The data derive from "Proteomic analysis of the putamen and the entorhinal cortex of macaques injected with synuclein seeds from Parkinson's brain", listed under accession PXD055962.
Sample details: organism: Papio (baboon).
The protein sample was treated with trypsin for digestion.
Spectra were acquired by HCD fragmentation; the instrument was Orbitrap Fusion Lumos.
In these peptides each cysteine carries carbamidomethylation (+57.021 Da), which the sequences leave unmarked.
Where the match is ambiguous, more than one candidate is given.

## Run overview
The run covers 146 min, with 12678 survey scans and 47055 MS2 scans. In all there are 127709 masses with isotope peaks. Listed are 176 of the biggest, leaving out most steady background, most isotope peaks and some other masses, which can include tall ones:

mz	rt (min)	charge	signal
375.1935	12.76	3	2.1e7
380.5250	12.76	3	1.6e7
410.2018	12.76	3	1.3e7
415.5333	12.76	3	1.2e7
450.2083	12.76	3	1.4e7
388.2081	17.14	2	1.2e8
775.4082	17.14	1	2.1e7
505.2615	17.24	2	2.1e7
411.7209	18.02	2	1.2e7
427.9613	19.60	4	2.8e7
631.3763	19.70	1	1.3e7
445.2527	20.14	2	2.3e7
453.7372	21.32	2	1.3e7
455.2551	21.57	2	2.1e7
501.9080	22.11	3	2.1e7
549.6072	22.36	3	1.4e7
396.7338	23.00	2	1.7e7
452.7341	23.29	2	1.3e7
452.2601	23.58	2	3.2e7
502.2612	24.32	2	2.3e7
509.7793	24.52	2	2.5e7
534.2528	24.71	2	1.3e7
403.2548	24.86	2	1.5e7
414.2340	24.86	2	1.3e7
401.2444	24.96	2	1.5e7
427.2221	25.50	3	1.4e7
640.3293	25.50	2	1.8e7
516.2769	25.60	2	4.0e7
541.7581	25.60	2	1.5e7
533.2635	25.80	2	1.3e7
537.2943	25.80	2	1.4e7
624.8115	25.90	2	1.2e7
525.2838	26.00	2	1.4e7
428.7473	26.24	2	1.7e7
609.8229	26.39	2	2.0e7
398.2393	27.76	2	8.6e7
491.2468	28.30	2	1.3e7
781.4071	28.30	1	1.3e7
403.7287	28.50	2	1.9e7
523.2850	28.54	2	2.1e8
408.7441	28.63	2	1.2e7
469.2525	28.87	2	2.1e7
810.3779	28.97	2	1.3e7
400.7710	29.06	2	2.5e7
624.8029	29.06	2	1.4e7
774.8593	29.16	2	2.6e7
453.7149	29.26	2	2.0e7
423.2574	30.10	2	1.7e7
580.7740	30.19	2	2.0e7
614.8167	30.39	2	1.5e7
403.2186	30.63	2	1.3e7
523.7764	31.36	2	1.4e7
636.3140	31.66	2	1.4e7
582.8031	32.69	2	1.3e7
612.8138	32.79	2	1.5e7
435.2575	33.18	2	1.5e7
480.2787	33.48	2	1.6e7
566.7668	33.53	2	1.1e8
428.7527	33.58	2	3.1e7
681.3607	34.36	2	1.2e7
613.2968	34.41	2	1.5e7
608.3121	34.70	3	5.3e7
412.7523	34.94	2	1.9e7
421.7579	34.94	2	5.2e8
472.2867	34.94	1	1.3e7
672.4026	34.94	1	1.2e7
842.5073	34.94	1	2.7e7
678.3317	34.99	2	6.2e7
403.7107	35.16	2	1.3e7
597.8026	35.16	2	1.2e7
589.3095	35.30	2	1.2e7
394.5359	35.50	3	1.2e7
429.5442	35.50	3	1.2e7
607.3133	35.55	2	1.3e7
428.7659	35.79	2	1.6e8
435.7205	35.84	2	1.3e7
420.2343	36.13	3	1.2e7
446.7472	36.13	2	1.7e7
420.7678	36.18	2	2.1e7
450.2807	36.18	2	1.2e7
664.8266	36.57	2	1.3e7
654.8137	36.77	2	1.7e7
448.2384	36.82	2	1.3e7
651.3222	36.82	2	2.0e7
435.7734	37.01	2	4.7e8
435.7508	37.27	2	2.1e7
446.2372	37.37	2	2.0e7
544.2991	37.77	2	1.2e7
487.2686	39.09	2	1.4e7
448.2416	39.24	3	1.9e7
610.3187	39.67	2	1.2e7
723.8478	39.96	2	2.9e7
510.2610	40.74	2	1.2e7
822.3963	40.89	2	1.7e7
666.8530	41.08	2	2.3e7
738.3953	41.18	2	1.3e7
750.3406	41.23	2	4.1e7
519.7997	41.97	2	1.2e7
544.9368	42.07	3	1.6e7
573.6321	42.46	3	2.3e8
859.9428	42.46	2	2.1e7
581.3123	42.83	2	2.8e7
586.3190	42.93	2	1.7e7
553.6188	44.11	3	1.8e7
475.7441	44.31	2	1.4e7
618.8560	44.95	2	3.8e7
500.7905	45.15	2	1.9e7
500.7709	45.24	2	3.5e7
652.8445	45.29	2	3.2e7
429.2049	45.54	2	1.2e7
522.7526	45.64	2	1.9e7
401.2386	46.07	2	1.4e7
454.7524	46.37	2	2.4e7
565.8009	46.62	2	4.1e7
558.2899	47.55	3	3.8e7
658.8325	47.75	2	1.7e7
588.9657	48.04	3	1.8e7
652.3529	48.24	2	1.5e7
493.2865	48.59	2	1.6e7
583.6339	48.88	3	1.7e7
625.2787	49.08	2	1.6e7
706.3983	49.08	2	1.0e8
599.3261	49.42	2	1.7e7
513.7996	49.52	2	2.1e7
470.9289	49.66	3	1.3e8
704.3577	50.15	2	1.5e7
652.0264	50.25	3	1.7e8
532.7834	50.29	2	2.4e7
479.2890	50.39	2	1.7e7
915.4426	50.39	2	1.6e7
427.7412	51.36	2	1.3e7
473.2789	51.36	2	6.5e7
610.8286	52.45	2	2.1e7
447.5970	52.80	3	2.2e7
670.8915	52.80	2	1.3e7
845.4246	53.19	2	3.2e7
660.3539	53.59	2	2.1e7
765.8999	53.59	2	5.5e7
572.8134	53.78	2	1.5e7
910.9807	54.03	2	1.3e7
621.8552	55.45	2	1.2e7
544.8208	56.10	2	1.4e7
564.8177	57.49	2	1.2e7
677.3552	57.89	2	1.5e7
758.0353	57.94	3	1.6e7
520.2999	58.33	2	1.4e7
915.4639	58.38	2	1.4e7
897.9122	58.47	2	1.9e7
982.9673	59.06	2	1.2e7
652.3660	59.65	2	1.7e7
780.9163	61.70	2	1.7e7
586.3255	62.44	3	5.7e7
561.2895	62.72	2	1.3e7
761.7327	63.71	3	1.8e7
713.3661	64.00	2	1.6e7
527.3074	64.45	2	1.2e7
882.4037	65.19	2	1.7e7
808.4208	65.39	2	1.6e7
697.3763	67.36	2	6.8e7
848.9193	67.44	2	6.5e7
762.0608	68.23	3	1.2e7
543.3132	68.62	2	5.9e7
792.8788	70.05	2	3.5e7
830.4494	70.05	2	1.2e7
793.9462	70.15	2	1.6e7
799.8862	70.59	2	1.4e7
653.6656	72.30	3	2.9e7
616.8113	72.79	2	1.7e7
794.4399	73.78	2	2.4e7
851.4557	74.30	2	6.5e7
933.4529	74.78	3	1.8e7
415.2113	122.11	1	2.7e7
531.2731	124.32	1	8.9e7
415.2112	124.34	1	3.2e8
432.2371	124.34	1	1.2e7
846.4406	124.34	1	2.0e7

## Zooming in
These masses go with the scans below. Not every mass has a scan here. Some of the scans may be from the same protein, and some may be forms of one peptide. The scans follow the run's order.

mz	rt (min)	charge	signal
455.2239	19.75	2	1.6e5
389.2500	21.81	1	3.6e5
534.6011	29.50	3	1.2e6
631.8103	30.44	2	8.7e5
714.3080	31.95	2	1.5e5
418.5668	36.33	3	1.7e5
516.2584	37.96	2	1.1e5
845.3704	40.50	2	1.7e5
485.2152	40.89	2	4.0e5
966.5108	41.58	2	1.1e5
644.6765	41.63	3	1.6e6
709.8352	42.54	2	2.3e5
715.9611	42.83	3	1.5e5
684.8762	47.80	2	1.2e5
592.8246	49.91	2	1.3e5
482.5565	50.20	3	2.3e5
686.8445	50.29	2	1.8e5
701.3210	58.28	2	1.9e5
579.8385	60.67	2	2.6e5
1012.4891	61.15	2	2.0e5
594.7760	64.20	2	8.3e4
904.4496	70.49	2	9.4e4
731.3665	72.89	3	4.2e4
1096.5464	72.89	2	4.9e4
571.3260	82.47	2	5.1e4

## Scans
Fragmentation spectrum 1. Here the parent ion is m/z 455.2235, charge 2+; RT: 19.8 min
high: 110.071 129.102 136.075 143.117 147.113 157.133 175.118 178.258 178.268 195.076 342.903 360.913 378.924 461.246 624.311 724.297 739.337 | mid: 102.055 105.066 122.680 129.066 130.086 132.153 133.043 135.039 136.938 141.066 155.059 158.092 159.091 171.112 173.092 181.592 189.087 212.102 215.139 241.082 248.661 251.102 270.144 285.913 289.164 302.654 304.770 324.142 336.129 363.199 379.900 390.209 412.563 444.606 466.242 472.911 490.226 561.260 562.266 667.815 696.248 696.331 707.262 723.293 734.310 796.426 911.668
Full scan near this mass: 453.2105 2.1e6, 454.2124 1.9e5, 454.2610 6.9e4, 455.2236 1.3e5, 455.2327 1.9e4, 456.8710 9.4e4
Call: AVDYATNR 99%
From: Very long-chain specific acyl-CoA dehydrogenase, mitochondrial (ACADVL, A0A096P2M9, Papio anubis)
Fragment ions:
* 175.118 = y1
* 289.164 = y2
* 390.209 = y3
* 461.246 = y4
* 624.311 = y5
* 739.337 = y6
* 171.112 = b2
* 158.092 = y1-NH3
* 143.117 = a2
* 136.075 = Y immonium

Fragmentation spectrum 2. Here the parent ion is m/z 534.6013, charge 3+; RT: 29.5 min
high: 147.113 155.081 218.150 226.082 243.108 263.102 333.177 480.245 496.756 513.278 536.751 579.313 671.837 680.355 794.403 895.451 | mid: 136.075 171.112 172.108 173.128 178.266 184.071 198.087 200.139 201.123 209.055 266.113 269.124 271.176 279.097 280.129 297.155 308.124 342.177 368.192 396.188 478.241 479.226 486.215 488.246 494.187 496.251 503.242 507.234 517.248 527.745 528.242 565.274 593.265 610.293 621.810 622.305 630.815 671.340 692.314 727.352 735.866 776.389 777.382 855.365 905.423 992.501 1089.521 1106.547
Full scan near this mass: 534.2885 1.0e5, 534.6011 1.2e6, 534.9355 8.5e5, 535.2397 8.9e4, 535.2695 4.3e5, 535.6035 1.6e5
Call: unidentified

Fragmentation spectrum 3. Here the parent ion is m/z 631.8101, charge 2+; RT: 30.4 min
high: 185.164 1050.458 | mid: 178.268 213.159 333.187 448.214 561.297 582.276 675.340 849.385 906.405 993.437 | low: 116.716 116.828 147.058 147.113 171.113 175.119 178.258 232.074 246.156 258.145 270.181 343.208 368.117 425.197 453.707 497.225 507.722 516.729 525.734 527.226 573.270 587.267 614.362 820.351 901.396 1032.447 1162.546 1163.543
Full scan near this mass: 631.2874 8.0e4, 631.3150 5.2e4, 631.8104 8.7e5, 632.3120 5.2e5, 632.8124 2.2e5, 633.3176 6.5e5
Call: VIGSGCNLDTAR 99%
From: L-lactate dehydrogenase (A0A8I5N9V3, Papio anubis)
Fragment ions:
* 175.119 = y1
* 246.156 = y2
* 849.385 = y7
* 425.197 = y7²⁺
* 906.405 = y8
* 453.707 = y8²⁺
* 993.437 = y9
* 497.225 = y9²⁺
* 1050.458 = y10
* 525.734 = y10²⁺
* 1163.543 = y11
* 582.276 = y11²⁺
* 213.159 = b2
* 270.181 = b3
* 1032.447 = y10-H2O
* 516.729 = y10-H2O²⁺
* 573.270 = y11-H2O²⁺
* 185.164 = a2
* 171.113 = int. IG
* 258.145 = int. IGS

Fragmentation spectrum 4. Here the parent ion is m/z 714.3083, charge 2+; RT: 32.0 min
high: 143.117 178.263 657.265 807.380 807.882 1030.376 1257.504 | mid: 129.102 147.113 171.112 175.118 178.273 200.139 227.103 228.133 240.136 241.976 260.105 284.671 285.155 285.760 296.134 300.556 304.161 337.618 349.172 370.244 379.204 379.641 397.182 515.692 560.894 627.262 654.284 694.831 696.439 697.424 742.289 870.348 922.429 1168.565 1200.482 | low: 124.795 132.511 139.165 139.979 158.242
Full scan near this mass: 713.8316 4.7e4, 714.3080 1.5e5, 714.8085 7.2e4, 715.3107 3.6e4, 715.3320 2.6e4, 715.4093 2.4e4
Call: AVGGICQDYDSDK 99%
From: Copine-6 (CPNE6, A0A2I3MXI4, Papio anubis)
Fragment ions:
* 147.113 = y1
* 349.172 = y3
* 627.262 = y5
* 742.289 = y6
* 870.348 = y7
* 1030.376 = y8
* 515.692 = y8²⁺
* 1200.482 = y10
* 1257.504 = y11
* 171.112 = b2
* 228.133 = b3
* 285.155 = b4
* 129.102 = y1-H2O
* 143.117 = a2
* 200.139 = a3

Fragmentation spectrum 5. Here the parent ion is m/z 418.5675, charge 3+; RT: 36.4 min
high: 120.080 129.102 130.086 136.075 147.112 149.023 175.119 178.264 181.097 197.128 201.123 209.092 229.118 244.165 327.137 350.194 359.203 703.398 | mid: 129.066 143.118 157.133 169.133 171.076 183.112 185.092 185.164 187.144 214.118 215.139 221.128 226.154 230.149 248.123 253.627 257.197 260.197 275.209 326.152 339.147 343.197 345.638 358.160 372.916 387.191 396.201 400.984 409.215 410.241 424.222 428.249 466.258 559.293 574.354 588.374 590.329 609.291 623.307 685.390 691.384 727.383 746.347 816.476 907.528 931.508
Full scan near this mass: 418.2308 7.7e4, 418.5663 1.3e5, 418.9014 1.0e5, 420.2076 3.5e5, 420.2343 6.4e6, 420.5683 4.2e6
Call: no reliable match

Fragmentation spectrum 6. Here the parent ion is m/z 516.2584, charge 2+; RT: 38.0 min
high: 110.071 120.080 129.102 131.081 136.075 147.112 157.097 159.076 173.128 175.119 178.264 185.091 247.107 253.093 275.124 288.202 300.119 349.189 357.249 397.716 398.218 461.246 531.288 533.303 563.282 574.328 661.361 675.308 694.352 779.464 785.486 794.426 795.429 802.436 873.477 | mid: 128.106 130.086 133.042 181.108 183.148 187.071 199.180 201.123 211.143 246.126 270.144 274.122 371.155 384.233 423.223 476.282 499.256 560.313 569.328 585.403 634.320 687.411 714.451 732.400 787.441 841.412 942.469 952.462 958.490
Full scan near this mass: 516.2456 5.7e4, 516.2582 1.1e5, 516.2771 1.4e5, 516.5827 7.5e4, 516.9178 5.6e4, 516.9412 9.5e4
Call: (+27.99)-GVDAQGTLSR 35%; alternatively none of these 65%
From: Myelin basic protein (MBP, A0A8I5NVH2, Papio anubis), if the peptide is right
Fragment ions:
* 175.119 = y1
* 476.282 = y4
* 533.303 = y5
* 661.361 = y6
* 732.400 = y7
* 185.091 = b2
* 300.119 = b3
* 371.155 = b4
* 157.097 = a2

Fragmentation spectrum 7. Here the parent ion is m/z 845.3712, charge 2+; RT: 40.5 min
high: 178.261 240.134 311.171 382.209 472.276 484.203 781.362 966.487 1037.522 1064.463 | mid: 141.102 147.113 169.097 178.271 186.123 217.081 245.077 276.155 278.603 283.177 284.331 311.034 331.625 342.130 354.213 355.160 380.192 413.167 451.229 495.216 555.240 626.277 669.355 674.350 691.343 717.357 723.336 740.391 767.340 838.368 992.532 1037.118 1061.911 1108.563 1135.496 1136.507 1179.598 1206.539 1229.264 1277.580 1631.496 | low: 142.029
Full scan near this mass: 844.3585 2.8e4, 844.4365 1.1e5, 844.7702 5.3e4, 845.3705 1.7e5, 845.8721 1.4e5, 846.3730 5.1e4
Call: DEPAAAAPEAGAS(+79.97)PVEK 95%
From: Myristoylated alanine-rich C-kinase substrate (MARCKS, A0A8I5NF96, Papio anubis)
Fragment ions:
* 147.113 = y1
* 276.155 = y2
* 472.276 = y4
* 767.340 = y7
* 838.368 = y8
* 1064.463 = y10
* 1135.496 = y11
* 1206.539 = y12
* 1277.580 = y13
* 245.077 = b2
* 342.130 = b3
* 413.167 = b4
* 484.203 = b5
* 555.240 = b6
* 626.277 = b7
* 723.336 = b8
* 669.355 = y7-H3PO4
* 740.391 = y8-H3PO4
* 966.487 = y10-H3PO4
* 1037.522 = y11-H3PO4
* 1108.563 = y12-H3PO4
* 1179.598 = y13-H3PO4
* 674.350 = y15-H3PO4²⁺
* 217.081 = a2
* 141.102 = int. PA-CO
* 169.097 = int. PA
* 240.134 = int. PAA
* 311.171 = int. PAAA
* 355.160 = int. PEAG
* 382.209 = int. PAAAA
* 1136.507 = y11+i

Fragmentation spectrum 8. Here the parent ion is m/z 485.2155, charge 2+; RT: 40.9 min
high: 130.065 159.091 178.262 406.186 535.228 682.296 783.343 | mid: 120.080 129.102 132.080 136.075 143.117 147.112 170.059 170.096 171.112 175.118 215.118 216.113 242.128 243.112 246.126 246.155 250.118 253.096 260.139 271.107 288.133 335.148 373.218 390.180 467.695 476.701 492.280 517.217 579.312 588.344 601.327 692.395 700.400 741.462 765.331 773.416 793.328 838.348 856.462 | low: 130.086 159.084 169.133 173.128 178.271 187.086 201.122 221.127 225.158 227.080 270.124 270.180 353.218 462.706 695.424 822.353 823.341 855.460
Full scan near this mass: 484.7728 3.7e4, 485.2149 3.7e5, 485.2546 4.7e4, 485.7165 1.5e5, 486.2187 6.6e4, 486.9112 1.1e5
Call: WTFEACR 99%
From: Neuronal pentraxin 1 (NPTX1, A0A8I5R531, Papio anubis)
Fragment ions:
* 175.118 = y1
* 335.148 = y2
* 406.186 = y3
* 535.228 = y4
* 682.296 = y5
* 783.343 = y6
* 288.133 = b2
* 517.217 = y4-H2O
* 765.331 = y6-H2O
* 270.124 = b2-H2O
* 260.139 = a2
* 476.701 = precursor-NH3²⁺
* 120.080 = F immonium
* 159.091 = W immonium

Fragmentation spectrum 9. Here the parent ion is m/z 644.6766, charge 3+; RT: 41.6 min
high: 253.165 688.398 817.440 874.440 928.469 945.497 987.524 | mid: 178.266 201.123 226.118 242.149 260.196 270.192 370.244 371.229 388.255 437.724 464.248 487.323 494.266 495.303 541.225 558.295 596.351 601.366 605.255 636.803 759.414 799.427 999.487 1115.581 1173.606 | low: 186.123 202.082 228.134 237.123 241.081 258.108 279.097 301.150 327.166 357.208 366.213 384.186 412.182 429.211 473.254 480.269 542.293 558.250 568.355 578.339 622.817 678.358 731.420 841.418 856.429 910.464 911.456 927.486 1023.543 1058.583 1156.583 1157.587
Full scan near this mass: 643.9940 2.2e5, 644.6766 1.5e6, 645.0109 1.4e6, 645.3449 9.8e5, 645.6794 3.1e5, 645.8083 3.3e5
Call: LRPQTYDLQESNVQLK 99%
From: Septin (SEPTIN8, A0A2I3MU48, Papio anubis)
Fragment ions:
* 260.196 = y2
* 388.255 = y3
* 487.323 = y4
* 601.366 = y5
* 688.398 = y6
* 817.440 = y7
* 945.497 = y8
* 473.254 = y8²⁺
* 1058.583 = y9
* 1173.606 = y10
* 270.192 = b2
* 495.303 = b4
* 596.351 = b5
* 759.414 = b6
* 874.440 = b7
* 437.724 = b7²⁺
* 987.524 = b8
* 494.266 = b8²⁺
* 1115.581 = b9
* 558.295 = b9²⁺
* 622.817 = b10²⁺
* 370.244 = y3-H2O
* 371.229 = y3-NH3
* 799.427 = y7-H2O
* 927.486 = y8-H2O
* 928.469 = y8-NH3
* 464.248 = y8-H2O²⁺
* 1156.583 = y10-NH3
* 253.165 = b2-NH3
* 578.339 = b5-H2O
* 856.429 = b7-H2O
* 429.211 = b7-NH3²⁺
* 568.355 = a5
* 731.420 = a6
* 202.082 = int. SN
* 226.118 = int. PQ
* 228.134 = int. VQ
* 242.149 = int. LQ
* 258.108 = int. QE
* 279.097 = int. YD
* 301.150 = int. SNV
* 327.166 = int. PQT
* 605.255 = int. PQTYD
* 1157.587 = y10-NH3+i

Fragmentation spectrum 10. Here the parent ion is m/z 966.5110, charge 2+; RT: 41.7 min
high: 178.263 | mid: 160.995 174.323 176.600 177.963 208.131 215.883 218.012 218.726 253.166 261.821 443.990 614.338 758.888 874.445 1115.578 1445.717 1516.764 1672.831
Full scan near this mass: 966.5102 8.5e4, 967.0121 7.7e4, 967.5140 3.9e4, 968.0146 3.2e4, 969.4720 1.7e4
Call: LRPQTYDLQESNVQLK 90%
From: Septin (SEPTIN8, A0A2I3MU48, Papio anubis)
Fragment ions:
* 874.445 = b7
* 1115.578 = b9
* 1445.717 = b12
* 1672.831 = b14
* 253.166 = b2-NH3

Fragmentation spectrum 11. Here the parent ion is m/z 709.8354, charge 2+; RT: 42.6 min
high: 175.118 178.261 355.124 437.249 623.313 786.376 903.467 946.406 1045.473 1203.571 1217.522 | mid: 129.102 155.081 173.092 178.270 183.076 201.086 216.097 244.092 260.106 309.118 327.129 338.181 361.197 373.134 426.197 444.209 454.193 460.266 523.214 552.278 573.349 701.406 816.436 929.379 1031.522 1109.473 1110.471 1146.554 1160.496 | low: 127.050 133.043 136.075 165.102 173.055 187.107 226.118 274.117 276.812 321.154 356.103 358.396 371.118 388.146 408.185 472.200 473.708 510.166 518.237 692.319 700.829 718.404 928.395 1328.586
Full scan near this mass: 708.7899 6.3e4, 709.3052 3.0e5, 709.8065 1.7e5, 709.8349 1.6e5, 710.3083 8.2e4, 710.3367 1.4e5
Call: TNGDQSDQLVWR 99%
From: Copine-6 (CPNE6, A0A2I3MXI4, Papio anubis)
Fragment ions:
* 175.118 = y1
* 361.197 = y2
* 460.266 = y3
* 573.349 = y4
* 701.406 = y5
* 816.436 = y6
* 903.467 = y7
* 1031.522 = y8
* 1146.554 = y9
* 1203.571 = y10
* 216.097 = b2
* 388.146 = b4
* 371.118 = b4-NH3
* 700.829 = precursor-H2O²⁺
* 444.209 = int. SDQL

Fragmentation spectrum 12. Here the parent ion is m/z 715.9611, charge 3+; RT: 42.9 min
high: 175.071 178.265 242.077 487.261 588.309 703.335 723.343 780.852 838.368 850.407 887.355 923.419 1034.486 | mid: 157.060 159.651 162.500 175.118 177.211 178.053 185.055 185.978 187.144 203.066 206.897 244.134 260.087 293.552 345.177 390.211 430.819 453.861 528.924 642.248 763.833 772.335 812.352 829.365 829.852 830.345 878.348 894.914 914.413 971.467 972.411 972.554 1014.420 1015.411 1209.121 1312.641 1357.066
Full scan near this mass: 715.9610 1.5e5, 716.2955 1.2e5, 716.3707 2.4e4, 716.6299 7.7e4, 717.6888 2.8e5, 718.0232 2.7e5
Call: DSGLDDGRES(+79.97)PSFDTPSQR 95%
From: Anion exchange protein (SLC4A10, A0A2I3MM53, Papio anubis)
Fragment ions:
* 175.118 = y1
* 390.211 = y3
* 487.261 = y4
* 244.134 = y4²⁺
* 588.309 = y5
* 703.335 = y6
* 850.407 = y7
* 1034.486 = y9
* 772.335 = y13²⁺
* 887.355 = y15²⁺
* 972.411 = y17²⁺
* 203.066 = b2
* 260.087 = b3
* 723.343 = y13-H3PO4²⁺
* 780.852 = y14-H3PO4²⁺
* 838.368 = y15-H3PO4²⁺
* 878.348 = y15-H2O²⁺
* 894.914 = y16-H3PO4²⁺
* 923.419 = y17-H3PO4²⁺
* 185.055 = b2-H2O
* 242.077 = b3-H2O
* 1014.420 = b10-H3PO4
* 175.071 = a2

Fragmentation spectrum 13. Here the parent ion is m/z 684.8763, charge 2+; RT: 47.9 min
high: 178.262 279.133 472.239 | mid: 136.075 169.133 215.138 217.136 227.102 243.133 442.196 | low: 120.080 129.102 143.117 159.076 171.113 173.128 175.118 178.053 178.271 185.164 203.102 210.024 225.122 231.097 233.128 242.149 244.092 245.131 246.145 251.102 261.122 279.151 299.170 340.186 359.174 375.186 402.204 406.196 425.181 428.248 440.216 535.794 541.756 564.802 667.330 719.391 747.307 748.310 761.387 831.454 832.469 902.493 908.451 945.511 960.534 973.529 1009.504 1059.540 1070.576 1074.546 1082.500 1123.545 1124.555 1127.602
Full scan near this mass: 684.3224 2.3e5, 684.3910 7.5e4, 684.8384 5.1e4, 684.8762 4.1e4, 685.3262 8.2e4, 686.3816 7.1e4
Call: AVAGPAATDLEVVR 90%
From: Phosphatidylinositol glycan anchor biosynthesis class S (PIGS, A0A096P397, Papio anubis)
Fragment ions:
* 175.118 = y1
* 831.454 = y7
* 902.493 = y8
* 973.529 = y9
* 1070.576 = y10
* 535.794 = y10²⁺
* 1127.602 = y11
* 171.113 = b2
* 242.149 = b3
* 299.170 = b4
* 143.117 = a2
Another precursor seems to contribute: IMNTFSVM(+15.99)PSPK [z=2] - b2 245.131, b3 359.174, y4 428.248, y7 761.387, y8 908.451, y9 1009.504, y10 1123.545

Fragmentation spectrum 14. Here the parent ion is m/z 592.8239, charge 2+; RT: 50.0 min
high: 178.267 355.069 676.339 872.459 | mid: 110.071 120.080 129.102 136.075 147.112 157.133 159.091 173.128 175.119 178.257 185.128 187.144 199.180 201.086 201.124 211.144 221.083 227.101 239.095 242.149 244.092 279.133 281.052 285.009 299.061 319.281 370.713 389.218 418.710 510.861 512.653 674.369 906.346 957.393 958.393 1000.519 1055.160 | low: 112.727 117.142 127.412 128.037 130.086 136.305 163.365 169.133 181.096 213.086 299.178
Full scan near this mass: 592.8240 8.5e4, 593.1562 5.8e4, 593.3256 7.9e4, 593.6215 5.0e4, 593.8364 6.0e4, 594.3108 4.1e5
Call: ALGAPVPAFEGR 90%
From: Agrin (AGRN, A0A096P2E3, Papio anubis)
Fragment ions:
* 175.119 = y1
* 676.339 = y6
* 872.459 = y8
* 1000.519 = y10
* 185.128 = b2
* 242.149 = b3
* 157.133 = a2
* 120.080 = F immonium

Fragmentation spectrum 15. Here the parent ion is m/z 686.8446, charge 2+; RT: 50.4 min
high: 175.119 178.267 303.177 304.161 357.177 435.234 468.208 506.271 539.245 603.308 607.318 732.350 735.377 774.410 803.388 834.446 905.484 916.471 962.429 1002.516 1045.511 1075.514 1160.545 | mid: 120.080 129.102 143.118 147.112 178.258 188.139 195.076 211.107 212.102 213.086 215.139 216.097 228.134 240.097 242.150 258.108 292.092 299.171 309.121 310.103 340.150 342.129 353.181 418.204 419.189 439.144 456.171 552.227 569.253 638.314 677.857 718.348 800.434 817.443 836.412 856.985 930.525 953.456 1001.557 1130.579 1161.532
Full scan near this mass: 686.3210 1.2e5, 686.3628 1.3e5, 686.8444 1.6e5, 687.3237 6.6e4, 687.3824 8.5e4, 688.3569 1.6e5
Call: (-17.03)-QVEQAVQTAPYR 99%
From: Protein bassoon (A0A096NDF4, Papio anubis)
Fragment ions:
* 175.119 = y1
* 435.234 = y3
* 506.271 = y4
* 607.318 = y5
* 735.377 = y6
* 834.446 = y7
* 905.484 = y8
* 211.107 = b2
* 340.150 = b3
* 468.208 = b4
* 539.245 = b5
* 638.314 = b6
* 418.204 = y3-NH3
* 718.348 = y6-NH3
* 299.171 = int. QAV
* 357.177 = int. VEQ

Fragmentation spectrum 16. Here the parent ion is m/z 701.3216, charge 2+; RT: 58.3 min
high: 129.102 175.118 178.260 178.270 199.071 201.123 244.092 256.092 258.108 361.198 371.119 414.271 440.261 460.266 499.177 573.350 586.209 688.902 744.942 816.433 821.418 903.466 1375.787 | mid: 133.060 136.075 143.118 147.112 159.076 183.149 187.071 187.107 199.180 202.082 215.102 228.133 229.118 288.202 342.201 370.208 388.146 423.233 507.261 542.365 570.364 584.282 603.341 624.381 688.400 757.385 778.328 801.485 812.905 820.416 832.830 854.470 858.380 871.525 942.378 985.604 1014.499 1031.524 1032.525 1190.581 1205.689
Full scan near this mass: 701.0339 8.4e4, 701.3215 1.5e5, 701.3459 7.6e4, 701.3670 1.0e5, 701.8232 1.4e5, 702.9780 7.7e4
Compared with scan 11, the neutral mass is about 17.03 Da lighter. Recurring here: scan 11's y1, y2, y3, y4, y6, y7 and y8. Moved by the same mass: that scan's b2 to 199.071, b4 to 371.119.
Call: TN(-17.03)GDQSDQLVWR 70%; alternatively none of these 30%
From: Copine-6 (CPNE6, A0A2I3MXI4, Papio anubis), if the peptide is right
Fragment ions:
* 175.118 = y1
* 361.198 = y2
* 460.266 = y3
* 573.350 = y4
* 816.433 = y6
* 903.466 = y7
* 1031.524 = y8
* 199.071 = b2
* 256.092 = b3
* 371.119 = b4
* 499.177 = b5
* 586.209 = b6
* 942.378 = b9
* 1014.499 = y8-NH3
* 507.261 = y8-H2O²⁺
* 388.146 = int. GDQS
* 1032.525 = y8+i

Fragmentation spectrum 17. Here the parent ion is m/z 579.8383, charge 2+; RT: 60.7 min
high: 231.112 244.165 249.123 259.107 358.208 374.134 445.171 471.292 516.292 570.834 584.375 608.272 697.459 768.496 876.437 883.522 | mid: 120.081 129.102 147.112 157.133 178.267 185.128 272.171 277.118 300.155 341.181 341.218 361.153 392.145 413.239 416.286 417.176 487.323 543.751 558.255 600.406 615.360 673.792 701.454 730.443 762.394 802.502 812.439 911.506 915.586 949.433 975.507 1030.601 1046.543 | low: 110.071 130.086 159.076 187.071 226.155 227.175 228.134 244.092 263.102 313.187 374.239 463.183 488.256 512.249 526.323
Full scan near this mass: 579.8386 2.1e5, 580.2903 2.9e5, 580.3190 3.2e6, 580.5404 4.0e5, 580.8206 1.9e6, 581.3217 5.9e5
Call: QDLTTALGLVK 90%
From: Rho guanine nucleotide exchange factor 2 (ARHGEF2, A0A2I3MNQ9, Papio anubis)
Fragment ions:
* 147.112 = y1
* 416.286 = y4
* 600.406 = y6
* 701.454 = y7
* 802.502 = y8
* 915.586 = y9
* 244.092 = b2
* 129.102 = y1-H2O
* 130.086 = y1-NH3
* 570.834 = precursor-H2O²⁺
Another precursor seems to contribute: TREGNDLYHEMIESGVINLK [z=4] - y3 374.239, y4 487.323, y7 730.443, b8 949.433

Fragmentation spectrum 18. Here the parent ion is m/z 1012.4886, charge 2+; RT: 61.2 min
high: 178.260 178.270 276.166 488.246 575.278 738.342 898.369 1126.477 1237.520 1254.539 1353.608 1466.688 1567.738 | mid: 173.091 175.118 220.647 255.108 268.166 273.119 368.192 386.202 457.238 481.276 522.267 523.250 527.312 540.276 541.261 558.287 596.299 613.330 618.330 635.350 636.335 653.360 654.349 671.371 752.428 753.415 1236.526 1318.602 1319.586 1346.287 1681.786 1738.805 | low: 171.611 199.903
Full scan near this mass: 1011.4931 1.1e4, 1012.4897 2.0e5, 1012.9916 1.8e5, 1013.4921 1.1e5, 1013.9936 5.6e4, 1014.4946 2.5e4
Call: TAIGNTLVQDICYSPDTR 99%
From: Phenazine biosynthesis-like domain-containing protein (PBLD, A0A096P534, Papio anubis)
Fragment ions:
* 175.118 = y1
* 276.166 = y2
* 488.246 = y4
* 575.278 = y5
* 738.342 = y6
* 898.369 = y7
* 1126.477 = y9
* 1254.539 = y10
* 1353.608 = y11
* 1466.688 = y12
* 1567.738 = y13
* 1681.786 = y14
* 1738.805 = y15
* 173.091 = b2
* 457.238 = b5
* 558.287 = b6
* 671.371 = b7
* 1236.526 = y10-H2O
* 1237.520 = y10-NH3
* 268.166 = b3-H2O
* 540.276 = b6-H2O
* 541.261 = b6-NH3
* 653.360 = b7-H2O
* 654.349 = b7-NH3
* 752.428 = b8-H2O
* 753.415 = b8-NH3
* 255.108 = int. GNT-H2O
* 273.119 = int. GNT
* 386.202 = int. IGNT

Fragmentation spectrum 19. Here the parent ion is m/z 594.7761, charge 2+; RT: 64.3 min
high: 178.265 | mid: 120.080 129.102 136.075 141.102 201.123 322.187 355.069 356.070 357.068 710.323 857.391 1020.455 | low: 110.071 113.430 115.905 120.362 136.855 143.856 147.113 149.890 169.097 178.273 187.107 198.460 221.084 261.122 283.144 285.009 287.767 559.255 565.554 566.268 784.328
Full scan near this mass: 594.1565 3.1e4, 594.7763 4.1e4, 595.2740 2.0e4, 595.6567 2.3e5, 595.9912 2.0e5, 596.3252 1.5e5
Call: APYFWSDFR 99%
From: Anion exchange protein (SLC4A10, A0A2I3MM53, Papio anubis)
Fragment ions:
* 322.187 = y2
* 710.323 = y5
* 857.391 = y6
* 1020.455 = y7
* 559.255 = y8²⁺
* 169.097 = b2
* 141.102 = a2
* 120.080 = F immonium
* 136.075 = Y immonium

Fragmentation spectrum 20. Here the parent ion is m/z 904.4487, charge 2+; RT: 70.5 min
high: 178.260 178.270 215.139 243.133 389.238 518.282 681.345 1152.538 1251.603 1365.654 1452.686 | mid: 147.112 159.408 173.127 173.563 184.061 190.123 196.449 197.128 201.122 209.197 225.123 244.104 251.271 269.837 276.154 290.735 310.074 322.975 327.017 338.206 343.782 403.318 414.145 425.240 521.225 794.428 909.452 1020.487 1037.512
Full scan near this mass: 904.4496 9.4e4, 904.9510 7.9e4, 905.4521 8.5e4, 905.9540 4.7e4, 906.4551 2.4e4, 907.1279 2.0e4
Call: ELLSNVDQDIYELEK 99%
From: Rho guanine nucleotide exchange factor 2 (ARHGEF2, A0A2I3MNQ9, Papio anubis)
Fragment ions:
* 147.112 = y1
* 276.154 = y2
* 389.238 = y3
* 518.282 = y4
* 681.345 = y5
* 794.428 = y6
* 909.452 = y7
* 1037.512 = y8
* 1152.538 = y9
* 1251.603 = y10
* 1365.654 = y11
* 1452.686 = y12
* 243.133 = b2
* 1020.487 = y8-NH3
* 225.123 = b2-H2O
* 338.206 = b3-H2O
* 425.240 = b4-H2O
* 215.139 = a2
* 173.127 = int. LS-CO
* 201.122 = int. LS
* 521.225 = int. DIYE

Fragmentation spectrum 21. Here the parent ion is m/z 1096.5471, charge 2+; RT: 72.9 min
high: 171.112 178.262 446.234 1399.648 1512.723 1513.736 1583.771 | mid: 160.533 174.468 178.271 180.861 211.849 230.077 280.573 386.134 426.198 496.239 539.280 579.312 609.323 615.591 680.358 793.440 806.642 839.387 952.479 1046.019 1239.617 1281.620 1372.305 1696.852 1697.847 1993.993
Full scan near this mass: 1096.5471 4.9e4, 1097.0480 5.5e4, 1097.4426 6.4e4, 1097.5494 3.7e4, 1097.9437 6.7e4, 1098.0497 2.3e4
Call: TPPEAIALCSSLLEYTPSSR 99%
From: [tau protein] kinase (GSK3A, A0A096N746, Papio anubis)
Fragment ions:
* 446.234 = y4
* 839.387 = y7
* 952.479 = y8
* 1239.617 = y11
* 1399.648 = y12
* 1512.723 = y13
* 1583.771 = y14
* 1696.852 = y15
* 1993.993 = y18
* 1046.019 = y19²⁺
* 496.239 = b5
* 609.323 = b6
* 680.358 = b7
* 793.440 = b8
* 171.112 = a2
* 579.312 = int. PPEAIA
* 1513.736 = y13+i
* 1697.847 = y15+i

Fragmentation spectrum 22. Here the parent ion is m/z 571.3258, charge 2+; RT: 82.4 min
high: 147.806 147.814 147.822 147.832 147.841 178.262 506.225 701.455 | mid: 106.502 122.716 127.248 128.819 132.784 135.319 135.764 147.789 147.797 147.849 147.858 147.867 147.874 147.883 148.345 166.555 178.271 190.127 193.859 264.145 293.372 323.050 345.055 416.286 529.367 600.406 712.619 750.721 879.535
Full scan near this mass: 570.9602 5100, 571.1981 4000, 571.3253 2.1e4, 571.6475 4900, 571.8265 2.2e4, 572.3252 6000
Against scan 17, the neutral mass is about 17.03 Da lighter. The peaks in common include that scan's y4, y6 and y7.
Call: (-17.03)-QDLTTALGLVK 90%
From: Rho guanine nucleotide exchange factor 2 (ARHGEF2, A0A2I3MNQ9, Papio anubis)
Fragment ions:
* 416.286 = y4
* 529.367 = y5
* 600.406 = y6
* 701.455 = y7

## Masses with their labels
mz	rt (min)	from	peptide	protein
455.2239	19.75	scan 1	AVDYATNR	ACADVL
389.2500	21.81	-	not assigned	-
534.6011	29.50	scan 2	not assigned	-
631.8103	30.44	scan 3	VIGSGCNLDTAR	L-lactate dehydrogenase (A0A8I5N9V3)
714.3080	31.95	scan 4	AVGGICQDYDSDK	CPNE6
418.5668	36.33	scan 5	not assigned	-
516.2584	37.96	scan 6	(+27.99)-GVDAQGTLSR (only a guess)	MBP, if the peptide is right
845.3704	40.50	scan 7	DEPAAAAPEAGAS(+79.97)PVEK	MARCKS
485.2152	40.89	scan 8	WTFEACR	NPTX1
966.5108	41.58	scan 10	LRPQTYDLQESNVQLK	SEPTIN8
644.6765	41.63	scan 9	LRPQTYDLQESNVQLK	SEPTIN8
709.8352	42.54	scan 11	TNGDQSDQLVWR	CPNE6
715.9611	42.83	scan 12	DSGLDDGRES(+79.97)PSFDTPSQR	SLC4A10
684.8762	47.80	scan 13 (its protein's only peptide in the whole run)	AVAGPAATDLEVVR	PIGS (rests on one peptide)
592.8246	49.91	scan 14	ALGAPVPAFEGR	AGRN
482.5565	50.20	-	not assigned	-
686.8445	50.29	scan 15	(-17.03)-QVEQAVQTAPYR	Protein bassoon (A0A096NDF4)
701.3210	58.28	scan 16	TN(-17.03)GDQSDQLVWR (uncertain)	CPNE6, if the peptide is right
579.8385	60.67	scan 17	QDLTTALGLVK	ARHGEF2
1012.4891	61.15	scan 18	TAIGNTLVQDICYSPDTR	PBLD
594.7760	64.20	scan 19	APYFWSDFR	SLC4A10
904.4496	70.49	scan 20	ELLSNVDQDIYELEK	ARHGEF2
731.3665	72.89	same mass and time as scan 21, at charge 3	TPPEAIALCSSLLEYTPSSR	GSK3A
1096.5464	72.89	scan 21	TPPEAIALCSSLLEYTPSSR	GSK3A
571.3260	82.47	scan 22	(-17.03)-QDLTTALGLVK	ARHGEF2

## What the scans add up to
- Scans 4 and 11: 2 peptides of Copine-6 (CPNE6, A0A2I3MXI4, Papio anubis). These scans cover residues 236-247 and 398-410 of its 612 residues. Scan 16 may belong here too.
- Scans 12 and 19: 2 peptides of Anion exchange protein (SLC4A10, A0A2I3MM53, Papio anubis). These scans cover residues 80-98 and 494-502 of its 1136 residues.
- Scans 17, 20 and 22: 2 peptides of Rho guanine nucleotide exchange factor 2 (ARHGEF2, A0A2I3MNQ9, Papio anubis). These scans cover residues 476-501 of its 1049 residues.